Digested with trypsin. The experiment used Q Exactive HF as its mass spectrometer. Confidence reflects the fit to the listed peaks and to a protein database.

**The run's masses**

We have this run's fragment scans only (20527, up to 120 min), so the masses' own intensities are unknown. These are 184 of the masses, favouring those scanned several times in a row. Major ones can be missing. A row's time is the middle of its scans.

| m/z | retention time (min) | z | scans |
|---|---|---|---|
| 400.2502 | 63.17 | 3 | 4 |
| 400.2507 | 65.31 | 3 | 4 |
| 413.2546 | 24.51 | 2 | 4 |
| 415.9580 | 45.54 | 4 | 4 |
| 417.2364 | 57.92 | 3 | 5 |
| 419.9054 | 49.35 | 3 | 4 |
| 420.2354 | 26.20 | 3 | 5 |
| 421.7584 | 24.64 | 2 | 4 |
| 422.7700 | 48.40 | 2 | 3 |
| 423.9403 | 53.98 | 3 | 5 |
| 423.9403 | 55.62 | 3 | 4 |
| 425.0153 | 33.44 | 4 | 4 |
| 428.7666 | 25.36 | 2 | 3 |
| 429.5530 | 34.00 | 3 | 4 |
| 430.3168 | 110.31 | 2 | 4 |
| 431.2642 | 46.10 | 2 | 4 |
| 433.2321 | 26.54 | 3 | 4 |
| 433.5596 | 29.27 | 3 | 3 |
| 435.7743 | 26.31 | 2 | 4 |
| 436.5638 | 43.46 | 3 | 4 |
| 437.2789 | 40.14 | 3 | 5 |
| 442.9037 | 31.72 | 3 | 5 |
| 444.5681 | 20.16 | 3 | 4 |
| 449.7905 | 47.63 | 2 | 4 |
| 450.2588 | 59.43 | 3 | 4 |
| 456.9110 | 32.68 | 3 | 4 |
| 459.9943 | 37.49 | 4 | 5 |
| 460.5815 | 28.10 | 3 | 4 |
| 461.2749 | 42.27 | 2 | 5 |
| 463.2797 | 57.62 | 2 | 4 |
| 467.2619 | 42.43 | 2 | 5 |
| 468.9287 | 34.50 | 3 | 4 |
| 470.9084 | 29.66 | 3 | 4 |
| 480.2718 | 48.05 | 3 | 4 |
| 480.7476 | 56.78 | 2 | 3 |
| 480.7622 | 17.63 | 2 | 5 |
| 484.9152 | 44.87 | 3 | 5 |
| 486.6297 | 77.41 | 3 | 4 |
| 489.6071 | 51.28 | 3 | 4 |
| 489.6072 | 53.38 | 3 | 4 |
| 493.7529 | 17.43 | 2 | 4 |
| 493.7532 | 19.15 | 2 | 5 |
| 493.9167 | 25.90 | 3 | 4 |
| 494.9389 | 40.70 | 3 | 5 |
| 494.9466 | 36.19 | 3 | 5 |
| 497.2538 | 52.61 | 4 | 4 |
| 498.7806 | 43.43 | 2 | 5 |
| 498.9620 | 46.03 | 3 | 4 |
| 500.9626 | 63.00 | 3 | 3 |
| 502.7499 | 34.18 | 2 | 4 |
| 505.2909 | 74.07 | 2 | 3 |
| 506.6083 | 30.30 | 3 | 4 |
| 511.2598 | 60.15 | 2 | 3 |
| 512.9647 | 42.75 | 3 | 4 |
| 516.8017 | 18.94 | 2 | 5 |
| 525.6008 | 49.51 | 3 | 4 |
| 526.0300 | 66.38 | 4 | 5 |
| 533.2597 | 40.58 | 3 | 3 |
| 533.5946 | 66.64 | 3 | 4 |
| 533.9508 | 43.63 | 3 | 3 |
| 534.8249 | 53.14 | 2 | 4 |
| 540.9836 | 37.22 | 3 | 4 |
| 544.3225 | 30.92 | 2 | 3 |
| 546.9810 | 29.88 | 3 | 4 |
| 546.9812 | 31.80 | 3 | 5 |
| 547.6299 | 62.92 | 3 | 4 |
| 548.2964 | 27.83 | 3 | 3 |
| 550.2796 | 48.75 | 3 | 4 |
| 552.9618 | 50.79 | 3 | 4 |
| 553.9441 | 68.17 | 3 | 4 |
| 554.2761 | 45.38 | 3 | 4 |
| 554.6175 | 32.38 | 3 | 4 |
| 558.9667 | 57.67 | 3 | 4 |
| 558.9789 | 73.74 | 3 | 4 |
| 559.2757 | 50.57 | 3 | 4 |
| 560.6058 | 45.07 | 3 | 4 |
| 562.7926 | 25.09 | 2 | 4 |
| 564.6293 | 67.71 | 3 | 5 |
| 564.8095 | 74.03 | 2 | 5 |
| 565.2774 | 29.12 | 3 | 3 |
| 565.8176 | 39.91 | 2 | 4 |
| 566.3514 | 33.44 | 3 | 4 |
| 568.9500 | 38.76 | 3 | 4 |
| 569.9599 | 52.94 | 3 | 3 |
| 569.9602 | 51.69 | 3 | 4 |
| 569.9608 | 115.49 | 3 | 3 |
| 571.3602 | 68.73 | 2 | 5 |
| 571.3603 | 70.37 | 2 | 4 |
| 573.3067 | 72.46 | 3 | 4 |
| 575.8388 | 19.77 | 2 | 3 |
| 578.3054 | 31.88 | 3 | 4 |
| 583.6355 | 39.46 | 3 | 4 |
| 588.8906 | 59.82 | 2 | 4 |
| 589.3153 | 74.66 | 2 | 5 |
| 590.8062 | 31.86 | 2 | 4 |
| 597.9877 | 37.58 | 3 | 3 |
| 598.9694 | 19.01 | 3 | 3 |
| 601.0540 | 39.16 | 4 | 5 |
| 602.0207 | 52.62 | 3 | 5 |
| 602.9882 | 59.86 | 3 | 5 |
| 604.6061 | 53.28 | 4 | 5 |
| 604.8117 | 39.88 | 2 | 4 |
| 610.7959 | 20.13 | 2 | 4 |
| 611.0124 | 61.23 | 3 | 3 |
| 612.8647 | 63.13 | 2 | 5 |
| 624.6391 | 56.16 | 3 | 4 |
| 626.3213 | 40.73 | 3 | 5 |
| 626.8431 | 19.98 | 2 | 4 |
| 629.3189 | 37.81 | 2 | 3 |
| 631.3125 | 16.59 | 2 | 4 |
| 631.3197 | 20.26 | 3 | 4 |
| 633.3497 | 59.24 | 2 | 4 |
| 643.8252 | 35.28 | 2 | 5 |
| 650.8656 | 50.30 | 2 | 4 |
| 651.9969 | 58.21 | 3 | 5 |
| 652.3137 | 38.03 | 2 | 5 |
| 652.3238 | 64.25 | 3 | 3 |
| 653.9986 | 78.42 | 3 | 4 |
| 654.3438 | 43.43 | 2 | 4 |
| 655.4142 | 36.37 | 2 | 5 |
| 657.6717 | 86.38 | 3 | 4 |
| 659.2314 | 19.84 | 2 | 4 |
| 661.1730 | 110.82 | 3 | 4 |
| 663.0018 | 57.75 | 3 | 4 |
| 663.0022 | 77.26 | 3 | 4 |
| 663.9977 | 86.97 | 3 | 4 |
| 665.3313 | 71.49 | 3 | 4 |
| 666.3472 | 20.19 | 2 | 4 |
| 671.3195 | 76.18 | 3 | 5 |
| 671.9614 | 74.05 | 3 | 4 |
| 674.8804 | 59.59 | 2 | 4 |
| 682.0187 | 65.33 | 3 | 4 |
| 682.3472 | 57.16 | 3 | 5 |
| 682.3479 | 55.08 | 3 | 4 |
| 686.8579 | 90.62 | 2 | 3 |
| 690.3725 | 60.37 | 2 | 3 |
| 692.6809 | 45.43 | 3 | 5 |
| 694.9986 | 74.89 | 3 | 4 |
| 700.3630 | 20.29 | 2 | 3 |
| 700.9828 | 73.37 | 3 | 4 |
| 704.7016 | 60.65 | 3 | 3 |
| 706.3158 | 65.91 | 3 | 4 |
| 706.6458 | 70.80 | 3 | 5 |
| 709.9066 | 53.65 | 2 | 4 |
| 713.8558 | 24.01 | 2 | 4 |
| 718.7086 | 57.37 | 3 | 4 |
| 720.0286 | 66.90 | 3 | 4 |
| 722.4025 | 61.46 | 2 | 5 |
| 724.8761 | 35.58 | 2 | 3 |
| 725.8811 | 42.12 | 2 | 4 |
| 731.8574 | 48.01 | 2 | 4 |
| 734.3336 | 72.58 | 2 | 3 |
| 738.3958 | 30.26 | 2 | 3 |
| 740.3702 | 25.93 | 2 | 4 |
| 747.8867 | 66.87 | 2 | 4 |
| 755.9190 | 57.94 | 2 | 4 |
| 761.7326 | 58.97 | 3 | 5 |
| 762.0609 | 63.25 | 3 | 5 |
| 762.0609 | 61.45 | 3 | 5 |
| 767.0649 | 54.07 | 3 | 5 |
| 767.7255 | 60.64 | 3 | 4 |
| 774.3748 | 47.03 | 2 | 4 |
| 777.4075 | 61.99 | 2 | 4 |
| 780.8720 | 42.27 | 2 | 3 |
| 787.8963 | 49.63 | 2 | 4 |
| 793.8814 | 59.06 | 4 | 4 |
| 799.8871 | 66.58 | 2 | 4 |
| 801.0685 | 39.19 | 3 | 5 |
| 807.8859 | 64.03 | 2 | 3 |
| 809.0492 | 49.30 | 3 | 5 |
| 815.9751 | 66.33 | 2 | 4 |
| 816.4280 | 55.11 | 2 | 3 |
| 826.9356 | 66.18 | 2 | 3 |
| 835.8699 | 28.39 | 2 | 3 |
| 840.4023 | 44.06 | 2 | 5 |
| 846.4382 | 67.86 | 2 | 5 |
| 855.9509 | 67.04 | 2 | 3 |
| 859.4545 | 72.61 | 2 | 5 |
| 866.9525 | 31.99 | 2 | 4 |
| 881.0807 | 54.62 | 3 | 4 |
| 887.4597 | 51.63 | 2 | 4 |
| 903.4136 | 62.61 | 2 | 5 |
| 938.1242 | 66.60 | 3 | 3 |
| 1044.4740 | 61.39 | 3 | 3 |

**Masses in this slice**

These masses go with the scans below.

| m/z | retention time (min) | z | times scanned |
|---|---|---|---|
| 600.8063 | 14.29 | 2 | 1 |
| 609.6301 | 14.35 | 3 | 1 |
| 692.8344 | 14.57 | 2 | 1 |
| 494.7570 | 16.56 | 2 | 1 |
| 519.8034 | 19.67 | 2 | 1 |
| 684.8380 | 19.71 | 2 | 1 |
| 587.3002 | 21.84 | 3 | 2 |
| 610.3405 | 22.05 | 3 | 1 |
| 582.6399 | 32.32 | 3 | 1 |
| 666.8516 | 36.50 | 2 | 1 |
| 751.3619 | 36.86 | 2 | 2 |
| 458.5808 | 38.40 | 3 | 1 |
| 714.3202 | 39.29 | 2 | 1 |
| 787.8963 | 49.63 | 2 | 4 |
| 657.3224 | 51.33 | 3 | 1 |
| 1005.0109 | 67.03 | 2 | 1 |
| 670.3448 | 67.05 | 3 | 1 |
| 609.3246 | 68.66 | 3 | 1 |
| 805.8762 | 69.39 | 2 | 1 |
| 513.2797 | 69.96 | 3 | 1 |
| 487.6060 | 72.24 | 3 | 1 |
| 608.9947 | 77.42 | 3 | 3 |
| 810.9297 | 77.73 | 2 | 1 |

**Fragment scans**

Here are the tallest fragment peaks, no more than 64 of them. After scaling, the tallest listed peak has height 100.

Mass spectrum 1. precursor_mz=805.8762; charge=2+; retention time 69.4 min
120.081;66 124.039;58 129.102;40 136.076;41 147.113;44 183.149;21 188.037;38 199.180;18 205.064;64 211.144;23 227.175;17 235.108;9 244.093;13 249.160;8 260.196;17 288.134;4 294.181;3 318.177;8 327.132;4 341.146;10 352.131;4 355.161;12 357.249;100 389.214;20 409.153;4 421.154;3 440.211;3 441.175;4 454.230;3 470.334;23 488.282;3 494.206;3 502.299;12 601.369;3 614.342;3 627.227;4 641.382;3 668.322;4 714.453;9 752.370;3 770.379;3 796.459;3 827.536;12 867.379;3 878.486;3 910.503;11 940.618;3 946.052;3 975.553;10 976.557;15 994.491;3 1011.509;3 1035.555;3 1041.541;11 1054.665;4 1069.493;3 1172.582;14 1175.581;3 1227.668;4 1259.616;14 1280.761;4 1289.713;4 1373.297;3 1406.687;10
Annotation: y1 +K at 147.113 | y2 +L at 260.196 | y3 +P at 357.249 | y4 +L at 470.334 | y8 at 1041.541 | y9 +M at 1172.582 | y10 +S at 1259.616 | y11 +F at 1406.687 | b2 +GM[Oxidation] at 205.064 | b3 +F at 352.131 | y1-H2O at 129.102 | b3-CH4SO at 288.134 | b4-H2O at 421.154 | internal LP-CO at 183.149 | internal LP at 211.144 | internal FS at 235.108 | immonium F at 120.081 | immonium Y at 136.076
Putative IDs:
1. GM[Oxidation]FSMM[Oxidation]NYFLPLK (98%)

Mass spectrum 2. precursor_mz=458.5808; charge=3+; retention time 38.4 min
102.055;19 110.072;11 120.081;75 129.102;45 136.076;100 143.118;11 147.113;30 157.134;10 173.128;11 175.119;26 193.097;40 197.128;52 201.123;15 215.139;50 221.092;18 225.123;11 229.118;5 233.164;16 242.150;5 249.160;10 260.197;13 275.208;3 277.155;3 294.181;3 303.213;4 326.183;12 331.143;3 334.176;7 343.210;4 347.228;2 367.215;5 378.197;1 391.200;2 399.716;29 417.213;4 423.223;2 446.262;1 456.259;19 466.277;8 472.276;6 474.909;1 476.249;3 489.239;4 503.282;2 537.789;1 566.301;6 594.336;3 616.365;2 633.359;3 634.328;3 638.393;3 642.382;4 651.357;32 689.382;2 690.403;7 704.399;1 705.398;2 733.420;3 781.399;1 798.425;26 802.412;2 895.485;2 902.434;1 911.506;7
Annotation: y1 +K at 147.113 | y2 +R at 303.213 | y3 +Y at 466.277 | y4 +Q at 594.336 | y5 +G at 651.357 | y5++ at 326.183 | y6 +F at 798.425 | y6++ at 399.716 | y7 +L at 911.506 | y7++ at 456.259 | y8++ +Y at 537.789 | y9++ +G at 566.301 | y1-H2O at 129.102 | y5-NH3 at 634.328 | y6-NH3 at 781.399 | y6-NH3++ at 391.200 | b2-H2O at 225.123 | a1 at 102.055 | a2 at 215.139 | internal GY-CO at 193.097 | internal GY at 221.092 | internal YL-CO at 249.160 | internal YL at 277.155 | internal IGY at 334.176 | immonium F at 120.081 | immonium Y at 136.076
Putative IDs:
1. EIGYLFGQYRK (99%)

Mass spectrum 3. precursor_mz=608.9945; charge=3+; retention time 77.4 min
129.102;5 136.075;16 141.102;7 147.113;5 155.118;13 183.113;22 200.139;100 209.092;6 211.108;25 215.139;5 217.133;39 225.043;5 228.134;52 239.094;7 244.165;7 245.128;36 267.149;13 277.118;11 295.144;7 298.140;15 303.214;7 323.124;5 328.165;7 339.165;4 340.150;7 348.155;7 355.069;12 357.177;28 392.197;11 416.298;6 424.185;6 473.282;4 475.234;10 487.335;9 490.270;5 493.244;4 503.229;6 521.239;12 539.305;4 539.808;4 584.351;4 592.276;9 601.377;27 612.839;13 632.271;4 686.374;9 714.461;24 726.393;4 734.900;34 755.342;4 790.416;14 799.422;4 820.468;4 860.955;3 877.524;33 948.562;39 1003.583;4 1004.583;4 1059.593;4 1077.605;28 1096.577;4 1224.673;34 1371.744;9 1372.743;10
Annotation: y1 +K at 147.113 | y2 +R at 303.214 | y3 +L at 416.298 | y4 +A at 487.335 | y5 +N at 601.377 | y6 +L at 714.461 | y7 +Y at 877.524 | y8 +A at 948.562 | y9 +E at 1077.605 | y9++ at 539.305 | y10 +F at 1224.673 | y10++ at 612.839 | y11 +F at 1371.744 | y11++ at 686.374 | y12++ +P at 734.900 | y12+++ at 490.270 | y13++ +E at 799.422 | b2 +NL at 228.134 | b3 +E at 357.177 | y1-H2O at 129.102 | y5-NH3 at 584.351 | y9-H2O at 1059.593 | y12-NH3++ at 726.393 | y13-H2O++ at 790.416 | b2-NH3 at 211.108 | b3-H2O at 339.165 | b3-NH3 at 340.150 | a2 at 200.139 | internal PF-CO at 217.133 | internal PF at 245.128 | internal FF-CO at 267.149 | internal FE at 277.118 | internal FF at 295.144 | internal FEA at 348.155 | internal PFF at 392.197 | internal FFE at 424.185 | internal EPFF at 521.239 | internal PFFEA at 592.276 | internal PFFEAY at 755.342 | immonium Y at 136.075 | y9++ isotope at 539.808 | y11 isotope at 1372.743
Putative IDs:
1. NLEPFFEAYLNALRK (99%)

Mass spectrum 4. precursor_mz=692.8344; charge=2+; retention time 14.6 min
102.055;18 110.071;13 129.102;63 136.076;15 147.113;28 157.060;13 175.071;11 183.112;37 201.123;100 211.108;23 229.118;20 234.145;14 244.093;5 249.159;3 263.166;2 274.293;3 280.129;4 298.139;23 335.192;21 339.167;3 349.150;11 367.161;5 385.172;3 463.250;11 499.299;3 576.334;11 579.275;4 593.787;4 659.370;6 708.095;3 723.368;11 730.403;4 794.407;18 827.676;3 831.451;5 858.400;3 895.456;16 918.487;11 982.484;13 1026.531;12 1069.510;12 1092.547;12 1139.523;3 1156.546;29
Annotation: y1 +K at 147.113 | y2 +S at 234.145 | y3 +T at 335.192 | y4 +Q at 463.250 | y5 +I at 576.334 | y6 +M[Oxidation] at 723.368 | y7 +A at 794.407 | y8 +T at 895.456 | y9 +S at 982.484 | y10 +S at 1069.510 | y11 +S at 1156.546 | b2 +EV at 229.118 | y1-H2O at 129.102 | y6-CH4SO at 659.370 | y7-CH4SO at 730.403 | y8-CH4SO at 831.451 | y9-CH4SO at 918.487 | y11-CH4SO at 1092.547 | y11-NH3 at 1139.523 | b2-H2O at 211.108 | b3-H2O at 298.139 | b4-H2O at 385.172 | a1 at 102.055 | a2 at 201.123 | internal SS-H2O at 157.060 | internal SS at 175.071
Putative IDs:
1. EVSSSTAM[Oxidation]IQTSK (99%)

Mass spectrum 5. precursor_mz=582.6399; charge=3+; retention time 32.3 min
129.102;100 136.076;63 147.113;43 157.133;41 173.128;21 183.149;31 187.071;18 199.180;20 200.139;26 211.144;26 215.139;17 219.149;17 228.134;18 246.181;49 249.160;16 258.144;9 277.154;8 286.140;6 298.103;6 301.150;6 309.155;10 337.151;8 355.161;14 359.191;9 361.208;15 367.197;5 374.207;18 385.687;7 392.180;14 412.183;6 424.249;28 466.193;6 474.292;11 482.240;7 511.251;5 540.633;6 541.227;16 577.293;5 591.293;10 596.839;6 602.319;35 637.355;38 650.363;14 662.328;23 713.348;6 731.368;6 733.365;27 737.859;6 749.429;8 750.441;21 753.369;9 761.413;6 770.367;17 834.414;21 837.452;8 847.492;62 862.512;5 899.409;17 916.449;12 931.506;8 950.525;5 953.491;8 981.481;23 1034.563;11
Annotation: y1 +K at 147.113 | y2 +V at 246.181 | y3 +D at 361.208 | y4 +L at 474.292 | y5 +Y at 637.355 | y6 +L at 750.441 | y7 +P at 847.492 | y7++ at 424.249 | b3 +TKE at 359.191 | b7 at 713.348 | b8 +G at 770.367 | b8++ at 385.687 | b9 +E at 899.409 | y1-H2O at 129.102 | internal EPGA at 355.161 | internal PLY at 374.207 | internal YLD at 392.180 | internal PGAEG at 412.183 | internal PGAEGE at 541.227 | internal PLYLD at 602.319 | immonium Y at 136.076
Putative IDs:
1. TKEPGAEGEPLYLDVK (99%)

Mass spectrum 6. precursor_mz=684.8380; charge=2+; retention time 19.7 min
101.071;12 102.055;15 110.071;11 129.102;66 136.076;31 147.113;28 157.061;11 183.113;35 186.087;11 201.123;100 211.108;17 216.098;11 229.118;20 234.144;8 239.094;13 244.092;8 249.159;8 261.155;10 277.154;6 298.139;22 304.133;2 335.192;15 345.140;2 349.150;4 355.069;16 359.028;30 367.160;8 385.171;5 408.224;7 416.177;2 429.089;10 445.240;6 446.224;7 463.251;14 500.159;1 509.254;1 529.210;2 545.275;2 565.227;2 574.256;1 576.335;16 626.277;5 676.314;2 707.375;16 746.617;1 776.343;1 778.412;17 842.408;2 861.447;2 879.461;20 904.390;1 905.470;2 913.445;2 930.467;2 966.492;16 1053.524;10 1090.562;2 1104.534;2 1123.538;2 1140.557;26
Compared with scan 4, this peptide measures about 15.99 Da lighter. Recurring here: scan 4's b2, y1, y2, y3, y4 and y5. Shifted by that mass: that scan's y6 to 707.375, y7 to 778.412, y8 to 879.461, y9 to 966.492, y10 to 1053.524.
Annotation: y1 +K at 147.113 | y2 +S at 234.144 | y3 +T at 335.192 | y4 +Q at 463.251 | y5 +I at 576.335 | y6 +M at 707.375 | y7 +A at 778.412 | y8 +T at 879.461 | y9 +S at 966.492 | y10 +S at 1053.524 | y11 +S at 1140.557 | b2 +EV at 229.118 | y1-H2O at 129.102 | y4-H2O at 445.240 | y4-NH3 at 446.224 | y8-H2O at 861.447 | y11-NH3 at 1123.538 | b2-H2O at 211.108 | b3-H2O at 298.139 | b4-H2O at 385.171 | a1 at 102.055 | a2 at 201.123 | internal TAM at 304.133 | immonium Q at 101.071
Putative IDs:
1. EVSSSTAMIQTSK (99%)

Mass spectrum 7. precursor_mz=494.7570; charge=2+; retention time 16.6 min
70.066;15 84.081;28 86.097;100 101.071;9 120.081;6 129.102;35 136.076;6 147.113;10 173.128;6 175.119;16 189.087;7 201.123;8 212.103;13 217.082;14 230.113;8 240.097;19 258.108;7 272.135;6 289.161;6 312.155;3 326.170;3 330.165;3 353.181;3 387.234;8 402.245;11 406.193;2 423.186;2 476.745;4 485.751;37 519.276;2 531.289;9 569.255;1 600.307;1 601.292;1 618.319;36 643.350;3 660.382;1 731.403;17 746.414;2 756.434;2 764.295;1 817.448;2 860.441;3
Annotation: y1 +R at 175.119 | y2 +N at 289.161 | y3 +I at 402.245 | y4 +E at 531.289 | y5 +S at 618.319 | y6 +I at 731.403 | y7 +E at 860.441 | b2 +QE at 258.108 | y2-NH3 at 272.135 | y5-H2O at 600.307 | y5-NH3 at 601.292 | b2-H2O at 240.097 | b3-H2O at 353.181 | b5-H2O at 569.255 | a1 at 101.071 | a2 at 230.113 | parent-H2O++ at 485.751 | internal IS-CO at 173.128 | internal SE-CO at 189.087 | internal IS at 201.123 | internal SE at 217.082 | internal EIS-H2O at 312.155 | internal EIS at 330.165 | immonium L/I at 86.097
Putative IDs:
1. QEISEINR (99%)

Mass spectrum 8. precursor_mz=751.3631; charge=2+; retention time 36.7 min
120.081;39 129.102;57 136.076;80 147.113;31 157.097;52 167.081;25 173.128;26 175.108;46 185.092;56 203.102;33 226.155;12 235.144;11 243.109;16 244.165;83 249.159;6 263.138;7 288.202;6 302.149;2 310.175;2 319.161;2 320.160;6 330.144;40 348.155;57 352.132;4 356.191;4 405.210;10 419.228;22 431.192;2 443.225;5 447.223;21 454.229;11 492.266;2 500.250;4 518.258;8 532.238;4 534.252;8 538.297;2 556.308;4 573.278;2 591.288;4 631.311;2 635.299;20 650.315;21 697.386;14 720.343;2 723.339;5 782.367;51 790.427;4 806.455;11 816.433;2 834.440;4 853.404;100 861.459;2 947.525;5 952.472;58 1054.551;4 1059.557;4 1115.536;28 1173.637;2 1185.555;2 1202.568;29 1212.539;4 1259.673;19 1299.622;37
Annotation: y3 +TER at 405.210 | y4 +E at 534.252 | y5 +T at 635.299 | y6 +F at 782.367 | y7 +A at 853.404 | y8 +V at 952.472 | y9 +Y at 1115.536 | y10 +S at 1202.568 | y11 +P at 1299.622 | y11++ at 650.315 | b2 +TT at 203.102 | b2-H2O at 185.092 | b5-H2O at 532.238 | b6-H2O at 631.311 | a2 at 175.108 | internal YV-CO at 235.144 | internal YV at 263.138 | internal AFT-H2O at 302.149 | internal AFT at 320.160 | internal PSY-H2O at 330.144 | internal PSY at 348.155 | internal VAFT at 419.228 | internal PSYV at 447.223 | internal PSYVA at 518.258 | immonium F at 120.081 | immonium Y at 136.076
Putative IDs:
1. TTPSYVAFTETER (99%)

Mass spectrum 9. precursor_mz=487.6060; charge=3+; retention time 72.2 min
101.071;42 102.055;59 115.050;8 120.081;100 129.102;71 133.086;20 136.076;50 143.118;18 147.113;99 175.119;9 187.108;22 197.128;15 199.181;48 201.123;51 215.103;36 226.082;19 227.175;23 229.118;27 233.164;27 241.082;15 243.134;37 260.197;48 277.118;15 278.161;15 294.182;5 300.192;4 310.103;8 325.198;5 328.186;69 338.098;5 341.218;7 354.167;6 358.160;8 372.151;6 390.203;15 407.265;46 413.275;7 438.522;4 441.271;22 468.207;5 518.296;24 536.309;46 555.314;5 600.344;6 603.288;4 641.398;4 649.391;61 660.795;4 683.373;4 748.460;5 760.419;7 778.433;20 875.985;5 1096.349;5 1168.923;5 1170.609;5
Annotation: y1 +K at 147.113 | y2 +L at 260.197 | y3 +F at 407.265 | y4 +E at 536.309 | y5 +I at 649.391 | y5++ at 325.198 | y6 +E at 778.433 | b2 +VD at 215.103 | b3 +L at 328.186 | b4 +L at 441.271 | b5 +N at 555.314 | b6 +Q at 683.373 | y1-H2O at 129.102 | y4-H2O at 518.296 | y6-H2O at 760.419 | a2 at 187.108 | a3 at 300.192 | a4 at 413.275 | internal LL-CO at 199.181 | internal DL-CO at 201.123 | internal LL at 227.175 | internal DL at 229.118 | internal EI at 243.134 | internal EF at 277.118 | internal LLN at 341.218 | internal NQE at 372.151 | internal IEF at 390.203 | immonium Q at 101.071 | immonium E at 102.055 | immonium F at 120.081
Putative IDs:
1. VDLLNQEIEFLK (99%)

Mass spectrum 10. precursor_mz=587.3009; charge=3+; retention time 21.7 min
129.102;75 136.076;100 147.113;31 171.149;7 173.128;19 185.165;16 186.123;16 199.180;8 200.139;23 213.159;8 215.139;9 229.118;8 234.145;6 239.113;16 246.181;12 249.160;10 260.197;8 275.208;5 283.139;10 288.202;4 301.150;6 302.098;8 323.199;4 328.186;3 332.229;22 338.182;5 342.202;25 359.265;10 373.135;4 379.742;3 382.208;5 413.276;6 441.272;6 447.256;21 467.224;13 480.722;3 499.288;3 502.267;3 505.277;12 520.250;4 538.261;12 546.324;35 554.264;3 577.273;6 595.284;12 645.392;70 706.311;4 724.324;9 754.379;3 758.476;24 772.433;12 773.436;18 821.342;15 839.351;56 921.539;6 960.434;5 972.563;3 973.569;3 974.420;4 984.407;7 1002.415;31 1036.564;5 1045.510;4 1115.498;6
Annotation: y1 +K at 147.113 | y2 +K at 275.208 | y3 +G at 332.229 | y4 +D at 447.256 | y5 +V at 546.324 | y6 +V at 645.392 | y6++ at 323.199 | y7 +I at 758.476 | y7++ at 379.742 | y8 +Y at 921.539 | y9 +D at 1036.564 | b2 +HT at 239.113 | b3 +V at 338.182 | b4 +E at 467.224 | b5 +A at 538.261 | b6 +G at 595.284 | b7 +E at 724.324 | b8 +D at 839.351 | b9 +Y at 1002.415 | b10 +I at 1115.498 | y1-H2O at 129.102 | b5-H2O at 520.250 | b6-H2O at 577.273 | b7-H2O at 706.311 | b8-H2O at 821.342 | b9-H2O at 984.407 | a9 at 974.420 | internal IV-CO at 185.165 | internal GK at 186.123 | internal IV at 213.159 | internal VE at 229.118 | internal DGK at 301.150 | internal GED at 302.098 | internal AGED at 373.135 | immonium Y at 136.076
Putative IDs:
1. HTVEAGEDYIVVDGKK (99%)

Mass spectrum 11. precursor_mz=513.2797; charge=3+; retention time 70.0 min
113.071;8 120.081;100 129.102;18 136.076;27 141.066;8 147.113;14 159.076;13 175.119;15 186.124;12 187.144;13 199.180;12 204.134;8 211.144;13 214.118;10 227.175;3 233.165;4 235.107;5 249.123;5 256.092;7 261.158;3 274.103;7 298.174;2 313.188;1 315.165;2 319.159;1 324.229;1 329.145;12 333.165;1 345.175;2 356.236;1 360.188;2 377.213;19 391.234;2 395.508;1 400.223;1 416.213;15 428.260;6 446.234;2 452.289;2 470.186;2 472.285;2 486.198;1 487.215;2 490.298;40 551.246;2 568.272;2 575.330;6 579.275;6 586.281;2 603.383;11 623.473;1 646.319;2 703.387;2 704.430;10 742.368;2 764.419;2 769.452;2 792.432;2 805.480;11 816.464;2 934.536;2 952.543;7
Annotation: y1 +R at 175.119 | y3 +TT at 377.213 | y4 +L at 490.298 | y5 +I at 603.383 | y6 +T at 704.430 | y7 +T at 805.480 | y8 +F at 952.543 | b2 +GT at 159.076 | b3 +D at 274.103 | b5 +VN at 487.215 | b6 +V at 586.281 | y3-NH3 at 360.188 | y4-H2O at 472.285 | y8-H2O at 934.536 | b2-H2O at 141.066 | b3-H2O at 256.092 | b5-NH3 at 470.186 | b6-H2O at 568.272 | internal VN-CO at 186.124 | internal IL-CO at 199.180 | internal VN at 214.118 | internal IL at 227.175 | internal FT at 249.123 | internal VNV at 313.188 | internal DVN at 329.145 | immonium F at 120.081
Putative IDs:
1. GTDVNVFTTILTTR (99%)

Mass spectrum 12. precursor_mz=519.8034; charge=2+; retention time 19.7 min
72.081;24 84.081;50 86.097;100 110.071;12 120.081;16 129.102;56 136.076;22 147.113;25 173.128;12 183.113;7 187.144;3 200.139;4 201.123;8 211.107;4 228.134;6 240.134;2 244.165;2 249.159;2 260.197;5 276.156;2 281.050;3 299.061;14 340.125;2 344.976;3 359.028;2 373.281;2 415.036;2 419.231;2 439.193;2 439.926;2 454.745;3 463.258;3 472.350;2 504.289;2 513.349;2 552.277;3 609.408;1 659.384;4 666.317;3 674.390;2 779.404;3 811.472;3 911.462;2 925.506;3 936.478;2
Annotation: y1 +K at 147.113 | y2 +L at 260.197 | y3 +L at 373.281 | y4 +V at 472.350 | y5 +H at 609.408 | y7 +SD at 811.472 | y8 +N at 925.506 | y8++ at 463.258 | b2 +IN at 228.134 | b6 at 666.317 | b7 +L at 779.404 | y1-H2O at 129.102 | y8-NH3++ at 454.745 | b2-NH3 at 211.107 | a2 at 200.139 | internal SDH at 340.125 | internal SDHV at 439.193 | immonium V at 72.081 | immonium K-NH3 at 84.081 | immonium L/I at 86.097 | immonium H at 110.071
Putative IDs:
1. INSDHVLLK (75%)
2. LNSDHVLLK (25%)

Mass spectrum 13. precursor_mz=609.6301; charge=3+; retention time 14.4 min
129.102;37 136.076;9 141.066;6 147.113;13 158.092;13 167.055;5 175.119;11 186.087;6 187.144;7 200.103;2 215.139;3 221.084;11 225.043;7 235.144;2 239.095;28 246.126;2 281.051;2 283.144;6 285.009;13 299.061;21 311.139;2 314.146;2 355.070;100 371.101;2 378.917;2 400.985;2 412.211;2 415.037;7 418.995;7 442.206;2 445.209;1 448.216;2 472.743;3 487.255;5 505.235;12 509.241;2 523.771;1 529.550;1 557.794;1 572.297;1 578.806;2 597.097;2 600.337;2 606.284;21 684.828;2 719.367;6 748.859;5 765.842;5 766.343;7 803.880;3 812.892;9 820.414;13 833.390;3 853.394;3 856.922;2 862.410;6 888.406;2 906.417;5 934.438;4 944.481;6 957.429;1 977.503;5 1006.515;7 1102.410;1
Annotation: y1 +R at 175.119 | y4 +GTD at 448.216 | y5 +G at 505.235 | y6 +T at 606.284 | y7 +L at 719.367 | y8 +T at 820.414 | y10 +SV at 1006.515 | y11++ +H at 572.297 | y16++ at 856.922 | b2 +NA at 186.087 | b3 +Q at 314.146 | b4 +Q at 442.206 | y13-NH3++ at 684.828 | y14-NH3++ at 748.859 | y15-NH3++ at 812.892 | a2 at 158.092
Putative IDs:
1. NAQQQNHSVTLTGGTDR (99%)

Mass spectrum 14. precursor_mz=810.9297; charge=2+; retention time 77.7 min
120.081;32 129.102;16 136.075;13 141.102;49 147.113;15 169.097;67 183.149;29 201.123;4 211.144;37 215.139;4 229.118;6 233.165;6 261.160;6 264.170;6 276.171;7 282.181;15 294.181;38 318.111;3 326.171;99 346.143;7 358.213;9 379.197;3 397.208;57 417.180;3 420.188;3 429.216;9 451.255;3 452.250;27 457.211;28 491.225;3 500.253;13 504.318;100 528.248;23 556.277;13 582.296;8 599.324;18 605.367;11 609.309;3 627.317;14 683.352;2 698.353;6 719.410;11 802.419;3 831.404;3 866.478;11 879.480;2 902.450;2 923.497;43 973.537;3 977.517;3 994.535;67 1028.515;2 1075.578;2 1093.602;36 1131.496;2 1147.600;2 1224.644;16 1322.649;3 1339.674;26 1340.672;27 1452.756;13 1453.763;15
Annotation: y1 +K at 147.113 | y2 +F at 294.181 | y4 +PL at 504.318 | y5 +T at 605.367 | y6 +N at 719.410 | y7 +F at 866.478 | y8 +G at 923.497 | y9 +A at 994.535 | y10 +V at 1093.602 | y11 +M at 1224.644 | y12 +D at 1339.674 | y13 +L at 1452.756 | b2 +AP at 169.097 | b3 +L at 282.181 | b4 +D at 397.208 | b5 +M at 528.248 | b6 +V at 627.317 | b7 +A at 698.353 | b9 +GF at 902.450 | y1-H2O at 129.102 | y2-H2O at 276.171 | y9-NH3 at 977.517 | y12-NH3 at 1322.649 | b3-H2O at 264.170 | b4-H2O at 379.197 | b6-H2O at 609.309 | a2 at 141.102 | a5 at 500.253 | a6 at 599.324 | parent-NH3++ at 802.419 | internal PL-CO at 183.149 | internal LD-CO at 201.123 | internal PL at 211.144 | internal LD at 229.118 | internal LF-CO at 233.165 | internal LF at 261.160 | internal PLD at 326.171 | internal DMV at 346.143 | internal PLF at 358.213 | internal DMVA at 417.180 | internal GFNT at 420.188 | internal PLDM at 457.211 | internal PLDMV at 556.277 | immonium F at 120.081 | y12 isotope at 1340.672 | y13 isotope at 1453.763
Putative IDs:
1. APLDMVAGFNTPLFK (99%)

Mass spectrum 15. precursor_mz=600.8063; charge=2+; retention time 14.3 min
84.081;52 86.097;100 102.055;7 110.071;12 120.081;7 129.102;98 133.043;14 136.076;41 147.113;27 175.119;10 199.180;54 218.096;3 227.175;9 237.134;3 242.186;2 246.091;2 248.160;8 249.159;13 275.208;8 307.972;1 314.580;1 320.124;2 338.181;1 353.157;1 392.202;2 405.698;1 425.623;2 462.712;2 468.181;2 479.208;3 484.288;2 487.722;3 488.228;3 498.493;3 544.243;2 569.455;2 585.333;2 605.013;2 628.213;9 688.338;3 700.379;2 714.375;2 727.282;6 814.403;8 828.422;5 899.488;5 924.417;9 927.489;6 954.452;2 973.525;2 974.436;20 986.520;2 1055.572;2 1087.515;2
Annotation: y1 +K at 147.113 | y2 +T at 248.160 | y4 +HV at 484.288 | y5 +T at 585.333 | y7 +DN at 814.403 | y8 +C[Carbamidomethyl] at 974.436 | y8++ at 487.722 | y9 +I at 1087.515 | b2 +LI at 227.175 | y1-H2O at 129.102 | y8-NH3++ at 479.208 | a2 at 199.180 | internal HV at 237.134 | internal THV at 338.181 | internal NTH at 353.157 | internal DNTH at 468.181 | immonium K-NH3 at 84.081 | immonium L/I at 86.097 | immonium H at 110.071 | immonium C(cam) at 133.043 | y8++ isotope at 488.228
Putative IDs:
1. LIC[Carbamidomethyl]DNTHVTK (99%)

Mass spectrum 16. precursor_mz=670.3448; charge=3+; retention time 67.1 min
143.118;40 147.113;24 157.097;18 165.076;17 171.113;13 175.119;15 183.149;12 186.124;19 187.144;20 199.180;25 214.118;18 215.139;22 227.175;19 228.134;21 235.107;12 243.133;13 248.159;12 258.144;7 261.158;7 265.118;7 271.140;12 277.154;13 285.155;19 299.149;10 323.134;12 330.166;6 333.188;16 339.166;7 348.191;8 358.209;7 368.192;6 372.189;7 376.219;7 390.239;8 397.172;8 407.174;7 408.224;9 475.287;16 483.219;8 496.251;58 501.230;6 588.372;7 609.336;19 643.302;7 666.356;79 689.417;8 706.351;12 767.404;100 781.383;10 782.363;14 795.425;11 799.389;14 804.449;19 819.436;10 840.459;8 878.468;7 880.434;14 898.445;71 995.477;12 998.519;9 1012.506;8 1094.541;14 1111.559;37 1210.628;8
Annotation: y1 +R at 175.119 | y3 +TG at 333.188 | y4 +Y at 496.251 | y5 +I at 609.336 | y6 +G at 666.356 | y7 +T at 767.404 | y11 at 1210.628 | b2 +GV at 157.097 | b3 +N at 271.140 | b4 +T at 372.189 | b5 +E at 501.230 | b8 +LNA at 799.389 | b10 +VN at 1012.506 | y8-H2O at 880.434 | b5-H2O at 483.219 | b8-H2O at 781.383 | b8-NH3 at 782.363 | b10-NH3 at 995.477 | b11-NH3 at 1094.541 | internal AV-CO at 143.118 | internal AV at 171.113 | internal VN-CO at 186.124 | internal VN at 214.118 | internal EL-CO at 215.139 | internal LN at 228.134 | internal EL at 243.133 | internal YT at 265.118 | internal IY at 277.154 | internal NAV at 285.155
Putative IDs:
1. GVNTELNAVNVMTGIYTGR (99%)

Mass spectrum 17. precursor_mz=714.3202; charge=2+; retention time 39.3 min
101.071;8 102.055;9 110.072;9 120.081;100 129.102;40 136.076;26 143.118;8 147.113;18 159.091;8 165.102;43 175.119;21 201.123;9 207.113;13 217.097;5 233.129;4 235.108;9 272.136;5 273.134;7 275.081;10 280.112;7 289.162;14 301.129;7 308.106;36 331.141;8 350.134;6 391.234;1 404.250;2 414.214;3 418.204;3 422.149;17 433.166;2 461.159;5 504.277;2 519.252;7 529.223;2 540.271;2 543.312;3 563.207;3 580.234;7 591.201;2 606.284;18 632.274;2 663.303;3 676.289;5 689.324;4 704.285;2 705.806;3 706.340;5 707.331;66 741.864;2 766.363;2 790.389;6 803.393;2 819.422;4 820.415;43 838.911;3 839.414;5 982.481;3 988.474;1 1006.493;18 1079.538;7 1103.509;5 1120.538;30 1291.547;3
Annotation: y1 +R at 175.119 | y2 +N at 289.162 | y3 +E at 418.204 | y4 +T at 519.252 | y5 +S at 606.284 | y6 +T at 707.331 | y7 +I at 820.415 | y8 +W at 1006.493 | y9 +N at 1120.538 | b2 +FC[Carbamidomethyl] at 308.106 | b3 +N at 422.149 | y2-NH3 at 272.136 | y6-H2O at 689.324 | y7-NH3 at 803.393 | y9-NH3 at 1103.509 | y10-NH3++ at 632.274 | b4-NH3 at 591.201 | b5-NH3 at 704.285 | a2 at 280.112 | parent-NH3++ at 705.806 | internal NW-CO at 273.134 | internal C[Carbamidomethyl]N at 275.081 | internal NW at 301.129 | internal NWI at 414.214 | internal C[Carbamidomethyl]NW at 461.159 | immonium E at 102.055 | immonium F at 120.081 | immonium W at 159.091
Putative IDs:
1. FC[Carbamidomethyl]NWITSTENR (99%)

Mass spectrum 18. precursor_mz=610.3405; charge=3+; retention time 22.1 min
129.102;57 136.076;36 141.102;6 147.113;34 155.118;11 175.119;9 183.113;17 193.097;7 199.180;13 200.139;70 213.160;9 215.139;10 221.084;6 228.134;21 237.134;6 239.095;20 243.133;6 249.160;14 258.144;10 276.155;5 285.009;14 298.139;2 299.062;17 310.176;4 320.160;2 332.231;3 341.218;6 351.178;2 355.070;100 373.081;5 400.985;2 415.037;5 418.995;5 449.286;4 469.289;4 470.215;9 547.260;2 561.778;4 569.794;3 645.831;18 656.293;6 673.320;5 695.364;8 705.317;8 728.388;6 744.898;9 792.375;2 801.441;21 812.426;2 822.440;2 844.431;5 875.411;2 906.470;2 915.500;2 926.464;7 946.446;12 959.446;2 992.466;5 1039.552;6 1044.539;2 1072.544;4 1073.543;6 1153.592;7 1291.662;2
Annotation: y1 +K at 147.113 | y3 +GK at 332.231 | y4 +H at 469.289 | y7 +VDE at 812.426 | y8 +N at 926.464 | y9 +I at 1039.552 | y10 +N at 1153.592 | y11++ +H at 645.831 | y12++ +V at 695.364 | y13++ +V at 744.898 | y14++ +L at 801.441 | b2 +NI at 228.134 | b3 +L at 341.218 | y1-H2O at 129.102 | a2 at 200.139 | internal VHN at 351.178 | internal LVVH at 449.286
Putative IDs:
1. NILVVHNINVDEHGKK (99%)

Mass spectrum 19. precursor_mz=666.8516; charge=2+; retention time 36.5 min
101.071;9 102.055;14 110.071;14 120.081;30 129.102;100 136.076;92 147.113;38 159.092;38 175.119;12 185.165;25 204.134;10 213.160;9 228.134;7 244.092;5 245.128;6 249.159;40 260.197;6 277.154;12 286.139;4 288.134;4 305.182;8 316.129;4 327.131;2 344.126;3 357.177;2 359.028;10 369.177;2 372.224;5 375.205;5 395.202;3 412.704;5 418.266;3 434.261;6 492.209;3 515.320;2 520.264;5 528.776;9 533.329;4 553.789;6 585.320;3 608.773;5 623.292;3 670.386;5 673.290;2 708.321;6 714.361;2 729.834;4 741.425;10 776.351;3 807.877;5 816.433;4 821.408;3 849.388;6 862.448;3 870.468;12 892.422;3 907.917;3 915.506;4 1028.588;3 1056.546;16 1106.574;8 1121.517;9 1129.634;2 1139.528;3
Annotation: y1 +K at 147.113 | y2 +L at 260.197 | y4 +SS at 434.261 | y5 +V at 533.329 | y6 +H at 670.386 | y7 +A at 741.425 | y8 +E at 870.468 | y9 +W at 1056.546 | y9++ at 528.776 | y10++ +L at 585.320 | b2 +YL at 277.154 | y1-H2O at 129.102 | y5-H2O at 515.320 | y9-NH3++ at 520.264 | a2 at 249.159 | internal WE-CO at 288.134 | internal WE at 316.129 | internal AHVS at 395.202 | immonium E at 102.055 | immonium H at 110.071 | immonium Y at 136.076 | immonium W at 159.092
Putative IDs:
1. YLWEAHVSSLK (99%)

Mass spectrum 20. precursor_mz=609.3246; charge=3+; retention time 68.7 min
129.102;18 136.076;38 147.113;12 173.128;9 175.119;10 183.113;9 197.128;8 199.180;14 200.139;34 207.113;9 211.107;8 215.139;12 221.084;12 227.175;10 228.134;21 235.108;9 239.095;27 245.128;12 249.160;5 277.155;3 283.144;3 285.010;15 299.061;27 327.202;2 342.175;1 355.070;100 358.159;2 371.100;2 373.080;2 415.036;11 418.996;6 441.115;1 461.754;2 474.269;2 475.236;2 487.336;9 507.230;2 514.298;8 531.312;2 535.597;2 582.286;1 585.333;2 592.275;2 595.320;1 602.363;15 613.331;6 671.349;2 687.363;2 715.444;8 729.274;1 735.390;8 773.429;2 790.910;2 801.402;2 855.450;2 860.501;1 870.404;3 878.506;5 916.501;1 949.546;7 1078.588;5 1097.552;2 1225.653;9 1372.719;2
Compared with scan 3, the neutral mass is about 0.99 Da heavier. The peaks in common include that scan's b2, y1 and y4. Shifted by that mass: that scan's y5 to 602.363, y6 to 715.444, y7 to 878.506, y8 to 949.546, y9 to 1078.588.
Annotation: y1 +K at 147.113 | y4 +ALR at 487.336 | y5 +N[Deamidated] at 602.363 | y6 +L at 715.444 | y7 +Y at 878.506 | y8 +A at 949.546 | y9 +E at 1078.588 | y10 +F at 1225.653 | y10++ at 613.331 | y11 +F at 1372.719 | y12++ +P at 735.390 | b2 +NL at 228.134 | y1-H2O at 129.102 | y5-NH3 at 585.333 | y13-H2O++ at 790.910 | b2-NH3 at 211.107 | a2 at 200.139 | internal PFFEA at 592.275 | immonium Y at 136.076
Putative IDs:
1. NLEPFFEAYLN[Deamidated]ALRK (99%)

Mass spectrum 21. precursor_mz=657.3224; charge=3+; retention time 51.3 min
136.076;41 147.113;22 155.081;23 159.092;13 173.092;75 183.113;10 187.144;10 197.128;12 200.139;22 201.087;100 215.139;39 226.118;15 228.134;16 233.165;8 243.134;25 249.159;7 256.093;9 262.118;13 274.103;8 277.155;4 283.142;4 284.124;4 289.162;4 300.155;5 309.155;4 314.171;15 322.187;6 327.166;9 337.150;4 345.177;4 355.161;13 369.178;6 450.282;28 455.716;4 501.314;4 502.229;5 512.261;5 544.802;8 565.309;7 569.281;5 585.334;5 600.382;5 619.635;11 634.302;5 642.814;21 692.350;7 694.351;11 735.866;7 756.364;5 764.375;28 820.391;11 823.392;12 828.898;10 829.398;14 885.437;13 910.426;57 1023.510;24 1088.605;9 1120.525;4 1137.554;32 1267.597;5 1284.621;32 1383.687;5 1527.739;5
Annotation: y1 +K at 147.113 | y3 +FR at 450.282 | y4 +D at 565.309 | y5 +E at 694.351 | y6 +E at 823.392 | y7 +S at 910.426 | y7++ at 455.716 | y8 +L at 1023.510 | y8++ at 512.261 | y9 +N at 1137.554 | y9++ at 569.281 | y10 +F at 1284.621 | y10++ at 642.814 | y11 +V at 1383.687 | y11++ at 692.350 | y12++ +S at 735.866 | y13 +G at 1527.739 | y13++ at 764.375 | y14++ +E at 828.898 | y15++ +L at 885.437 | b2 +AE at 201.087 | b3 +L at 314.171 | y9-NH3 at 1120.525 | y10-NH3 at 1267.597 | y10-NH3++ at 634.302 | y14-NH3++ at 820.391 | a2 at 173.092 | internal NL-CO at 200.139 | internal EL-CO at 215.139 | internal NL at 228.134 | internal EL at 243.134 | internal EGS-H2O at 256.093 | internal FN at 262.118 | internal EGS at 274.103 | internal LEG at 300.155 | y14++ isotope at 829.398
Putative IDs:
1. AELEGSVFNLSEEDFRK (99%)

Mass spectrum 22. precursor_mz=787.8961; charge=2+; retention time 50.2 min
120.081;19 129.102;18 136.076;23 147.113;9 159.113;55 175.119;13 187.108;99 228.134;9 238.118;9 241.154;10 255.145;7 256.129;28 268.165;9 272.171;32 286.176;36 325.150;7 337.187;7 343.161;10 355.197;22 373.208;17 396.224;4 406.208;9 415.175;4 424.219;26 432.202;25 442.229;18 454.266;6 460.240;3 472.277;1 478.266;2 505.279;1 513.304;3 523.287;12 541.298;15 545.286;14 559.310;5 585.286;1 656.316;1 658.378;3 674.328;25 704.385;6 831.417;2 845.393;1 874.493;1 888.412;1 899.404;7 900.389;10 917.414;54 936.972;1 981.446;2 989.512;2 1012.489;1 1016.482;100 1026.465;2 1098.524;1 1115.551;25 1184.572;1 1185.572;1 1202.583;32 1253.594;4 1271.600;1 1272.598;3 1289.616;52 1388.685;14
Annotation: y1 +R at 175.119 | y2 +P at 272.171 | y3 +C[Carbamidomethyl] at 432.202 | y4 +L at 545.286 | y5 +E at 674.328 | y7 +QD at 917.414 | y8 +V at 1016.482 | y9 +V at 1115.551 | y10 +S at 1202.583 | y11 +S at 1289.616 | y12 +V at 1388.685 | b2 +SV at 187.108 | b3 +V at 286.176 | b4 +S at 373.208 | b5 +S at 460.240 | b6 +V at 559.310 | b7 +V at 658.378 | y2-NH3 at 255.145 | y3-NH3 at 415.175 | y5-H2O at 656.316 | y7-H2O at 899.404 | y7-NH3 at 900.389 | y9-NH3 at 1098.524 | y10-H2O at 1184.572 | y11-H2O at 1271.600 | y11-NH3 at 1272.598 | b3-H2O at 268.165 | b4-H2O at 355.197 | b5-H2O at 442.229 | b6-H2O at 541.298 | b10-H2O at 1012.489 | a2 at 159.113 | internal VQ at 228.134 | internal VQD at 343.161 | y10-H2O isotope at 1185.572
Putative IDs:
1. SVVSSVVQDELC[Carbamidomethyl]PR (99%)

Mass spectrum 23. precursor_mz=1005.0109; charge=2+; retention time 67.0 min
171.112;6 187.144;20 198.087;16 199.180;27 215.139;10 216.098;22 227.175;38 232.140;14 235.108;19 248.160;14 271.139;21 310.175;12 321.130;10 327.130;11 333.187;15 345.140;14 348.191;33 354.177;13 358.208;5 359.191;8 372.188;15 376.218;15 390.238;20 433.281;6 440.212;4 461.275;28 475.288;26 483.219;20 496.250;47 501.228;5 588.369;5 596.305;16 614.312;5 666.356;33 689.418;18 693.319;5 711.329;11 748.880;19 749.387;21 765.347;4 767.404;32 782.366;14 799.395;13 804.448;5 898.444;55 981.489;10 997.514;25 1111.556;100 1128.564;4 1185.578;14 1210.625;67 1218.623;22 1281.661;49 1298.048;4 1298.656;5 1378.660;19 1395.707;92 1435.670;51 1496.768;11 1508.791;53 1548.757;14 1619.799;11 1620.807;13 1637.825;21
The same neutral mass as scan 16, at another charge and at about the same time. Shared peaks include scan 16's b4, b5, b8, y3, y4, y6, y7 and y11.
Annotation: y2 +GR at 232.140 | y3 +T at 333.187 | y4 +Y at 496.250 | y6 +GI at 666.356 | y7 +T at 767.404 | y8 +M at 898.444 | y9 +V at 997.514 | y11 +VN at 1210.625 | y12 +A at 1281.661 | y13 +N at 1395.707 | y14 +L at 1508.791 | y15 +E at 1637.825 | b3 +GVN at 271.139 | b4 +T at 372.188 | b5 +E at 501.228 | b6 +L at 614.312 | b8 +NA at 799.395 | y7-H2O at 749.387 | y15-NH3 at 1620.807 | b4-H2O at 354.177 | b5-H2O at 483.219 | b6-H2O at 596.305 | b7-NH3 at 711.329 | b8-NH3 at 782.366 | internal AV at 171.112 | internal NT-H2O at 198.087 | internal NT at 216.098 | internal NTE-H2O at 327.130 | internal NTE at 345.140
Putative IDs:
1. GVNTELNAVNVMTGIYTGR (99%)

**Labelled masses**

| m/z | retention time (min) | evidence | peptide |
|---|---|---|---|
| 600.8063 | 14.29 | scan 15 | LIC[Carbamidomethyl]DNTHVTK |
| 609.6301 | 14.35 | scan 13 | NAQQQNHSVTLTGGTDR |
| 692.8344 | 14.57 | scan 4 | EVSSSTAM[Oxidation]IQTSK |
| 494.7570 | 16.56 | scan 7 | QEISEINR |
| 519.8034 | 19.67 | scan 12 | INSDHVLLK (I or L uncertain) |
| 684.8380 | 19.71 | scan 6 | EVSSSTAMIQTSK |
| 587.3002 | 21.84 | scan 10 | HTVEAGEDYIVVDGKK |
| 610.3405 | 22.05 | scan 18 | NILVVHNINVDEHGKK |
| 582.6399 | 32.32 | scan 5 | TKEPGAEGEPLYLDVK |
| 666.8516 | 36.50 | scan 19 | YLWEAHVSSLK |
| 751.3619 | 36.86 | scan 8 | TTPSYVAFTETER |
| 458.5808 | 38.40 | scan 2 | EIGYLFGQYRK |
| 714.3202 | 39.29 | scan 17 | FC[Carbamidomethyl]NWITSTENR |
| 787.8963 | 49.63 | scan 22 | SVVSSVVQDELC[Carbamidomethyl]PR |
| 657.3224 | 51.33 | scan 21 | AELEGSVFNLSEEDFRK |
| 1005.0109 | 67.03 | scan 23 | GVNTELNAVNVMTGIYTGR |
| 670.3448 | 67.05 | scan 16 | GVNTELNAVNVMTGIYTGR |
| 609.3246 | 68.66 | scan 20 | NLEPFFEAYLN[Deamidated]ALRK |
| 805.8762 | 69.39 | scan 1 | GM[Oxidation]FSMM[Oxidation]NYFLPLK |
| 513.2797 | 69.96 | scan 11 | GTDVNVFTTILTTR |
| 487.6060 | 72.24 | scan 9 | VDLLNQEIEFLK |
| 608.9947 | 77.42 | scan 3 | NLEPFFEAYLNALRK |
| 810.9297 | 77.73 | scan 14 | APLDMVAGFNTPLFK |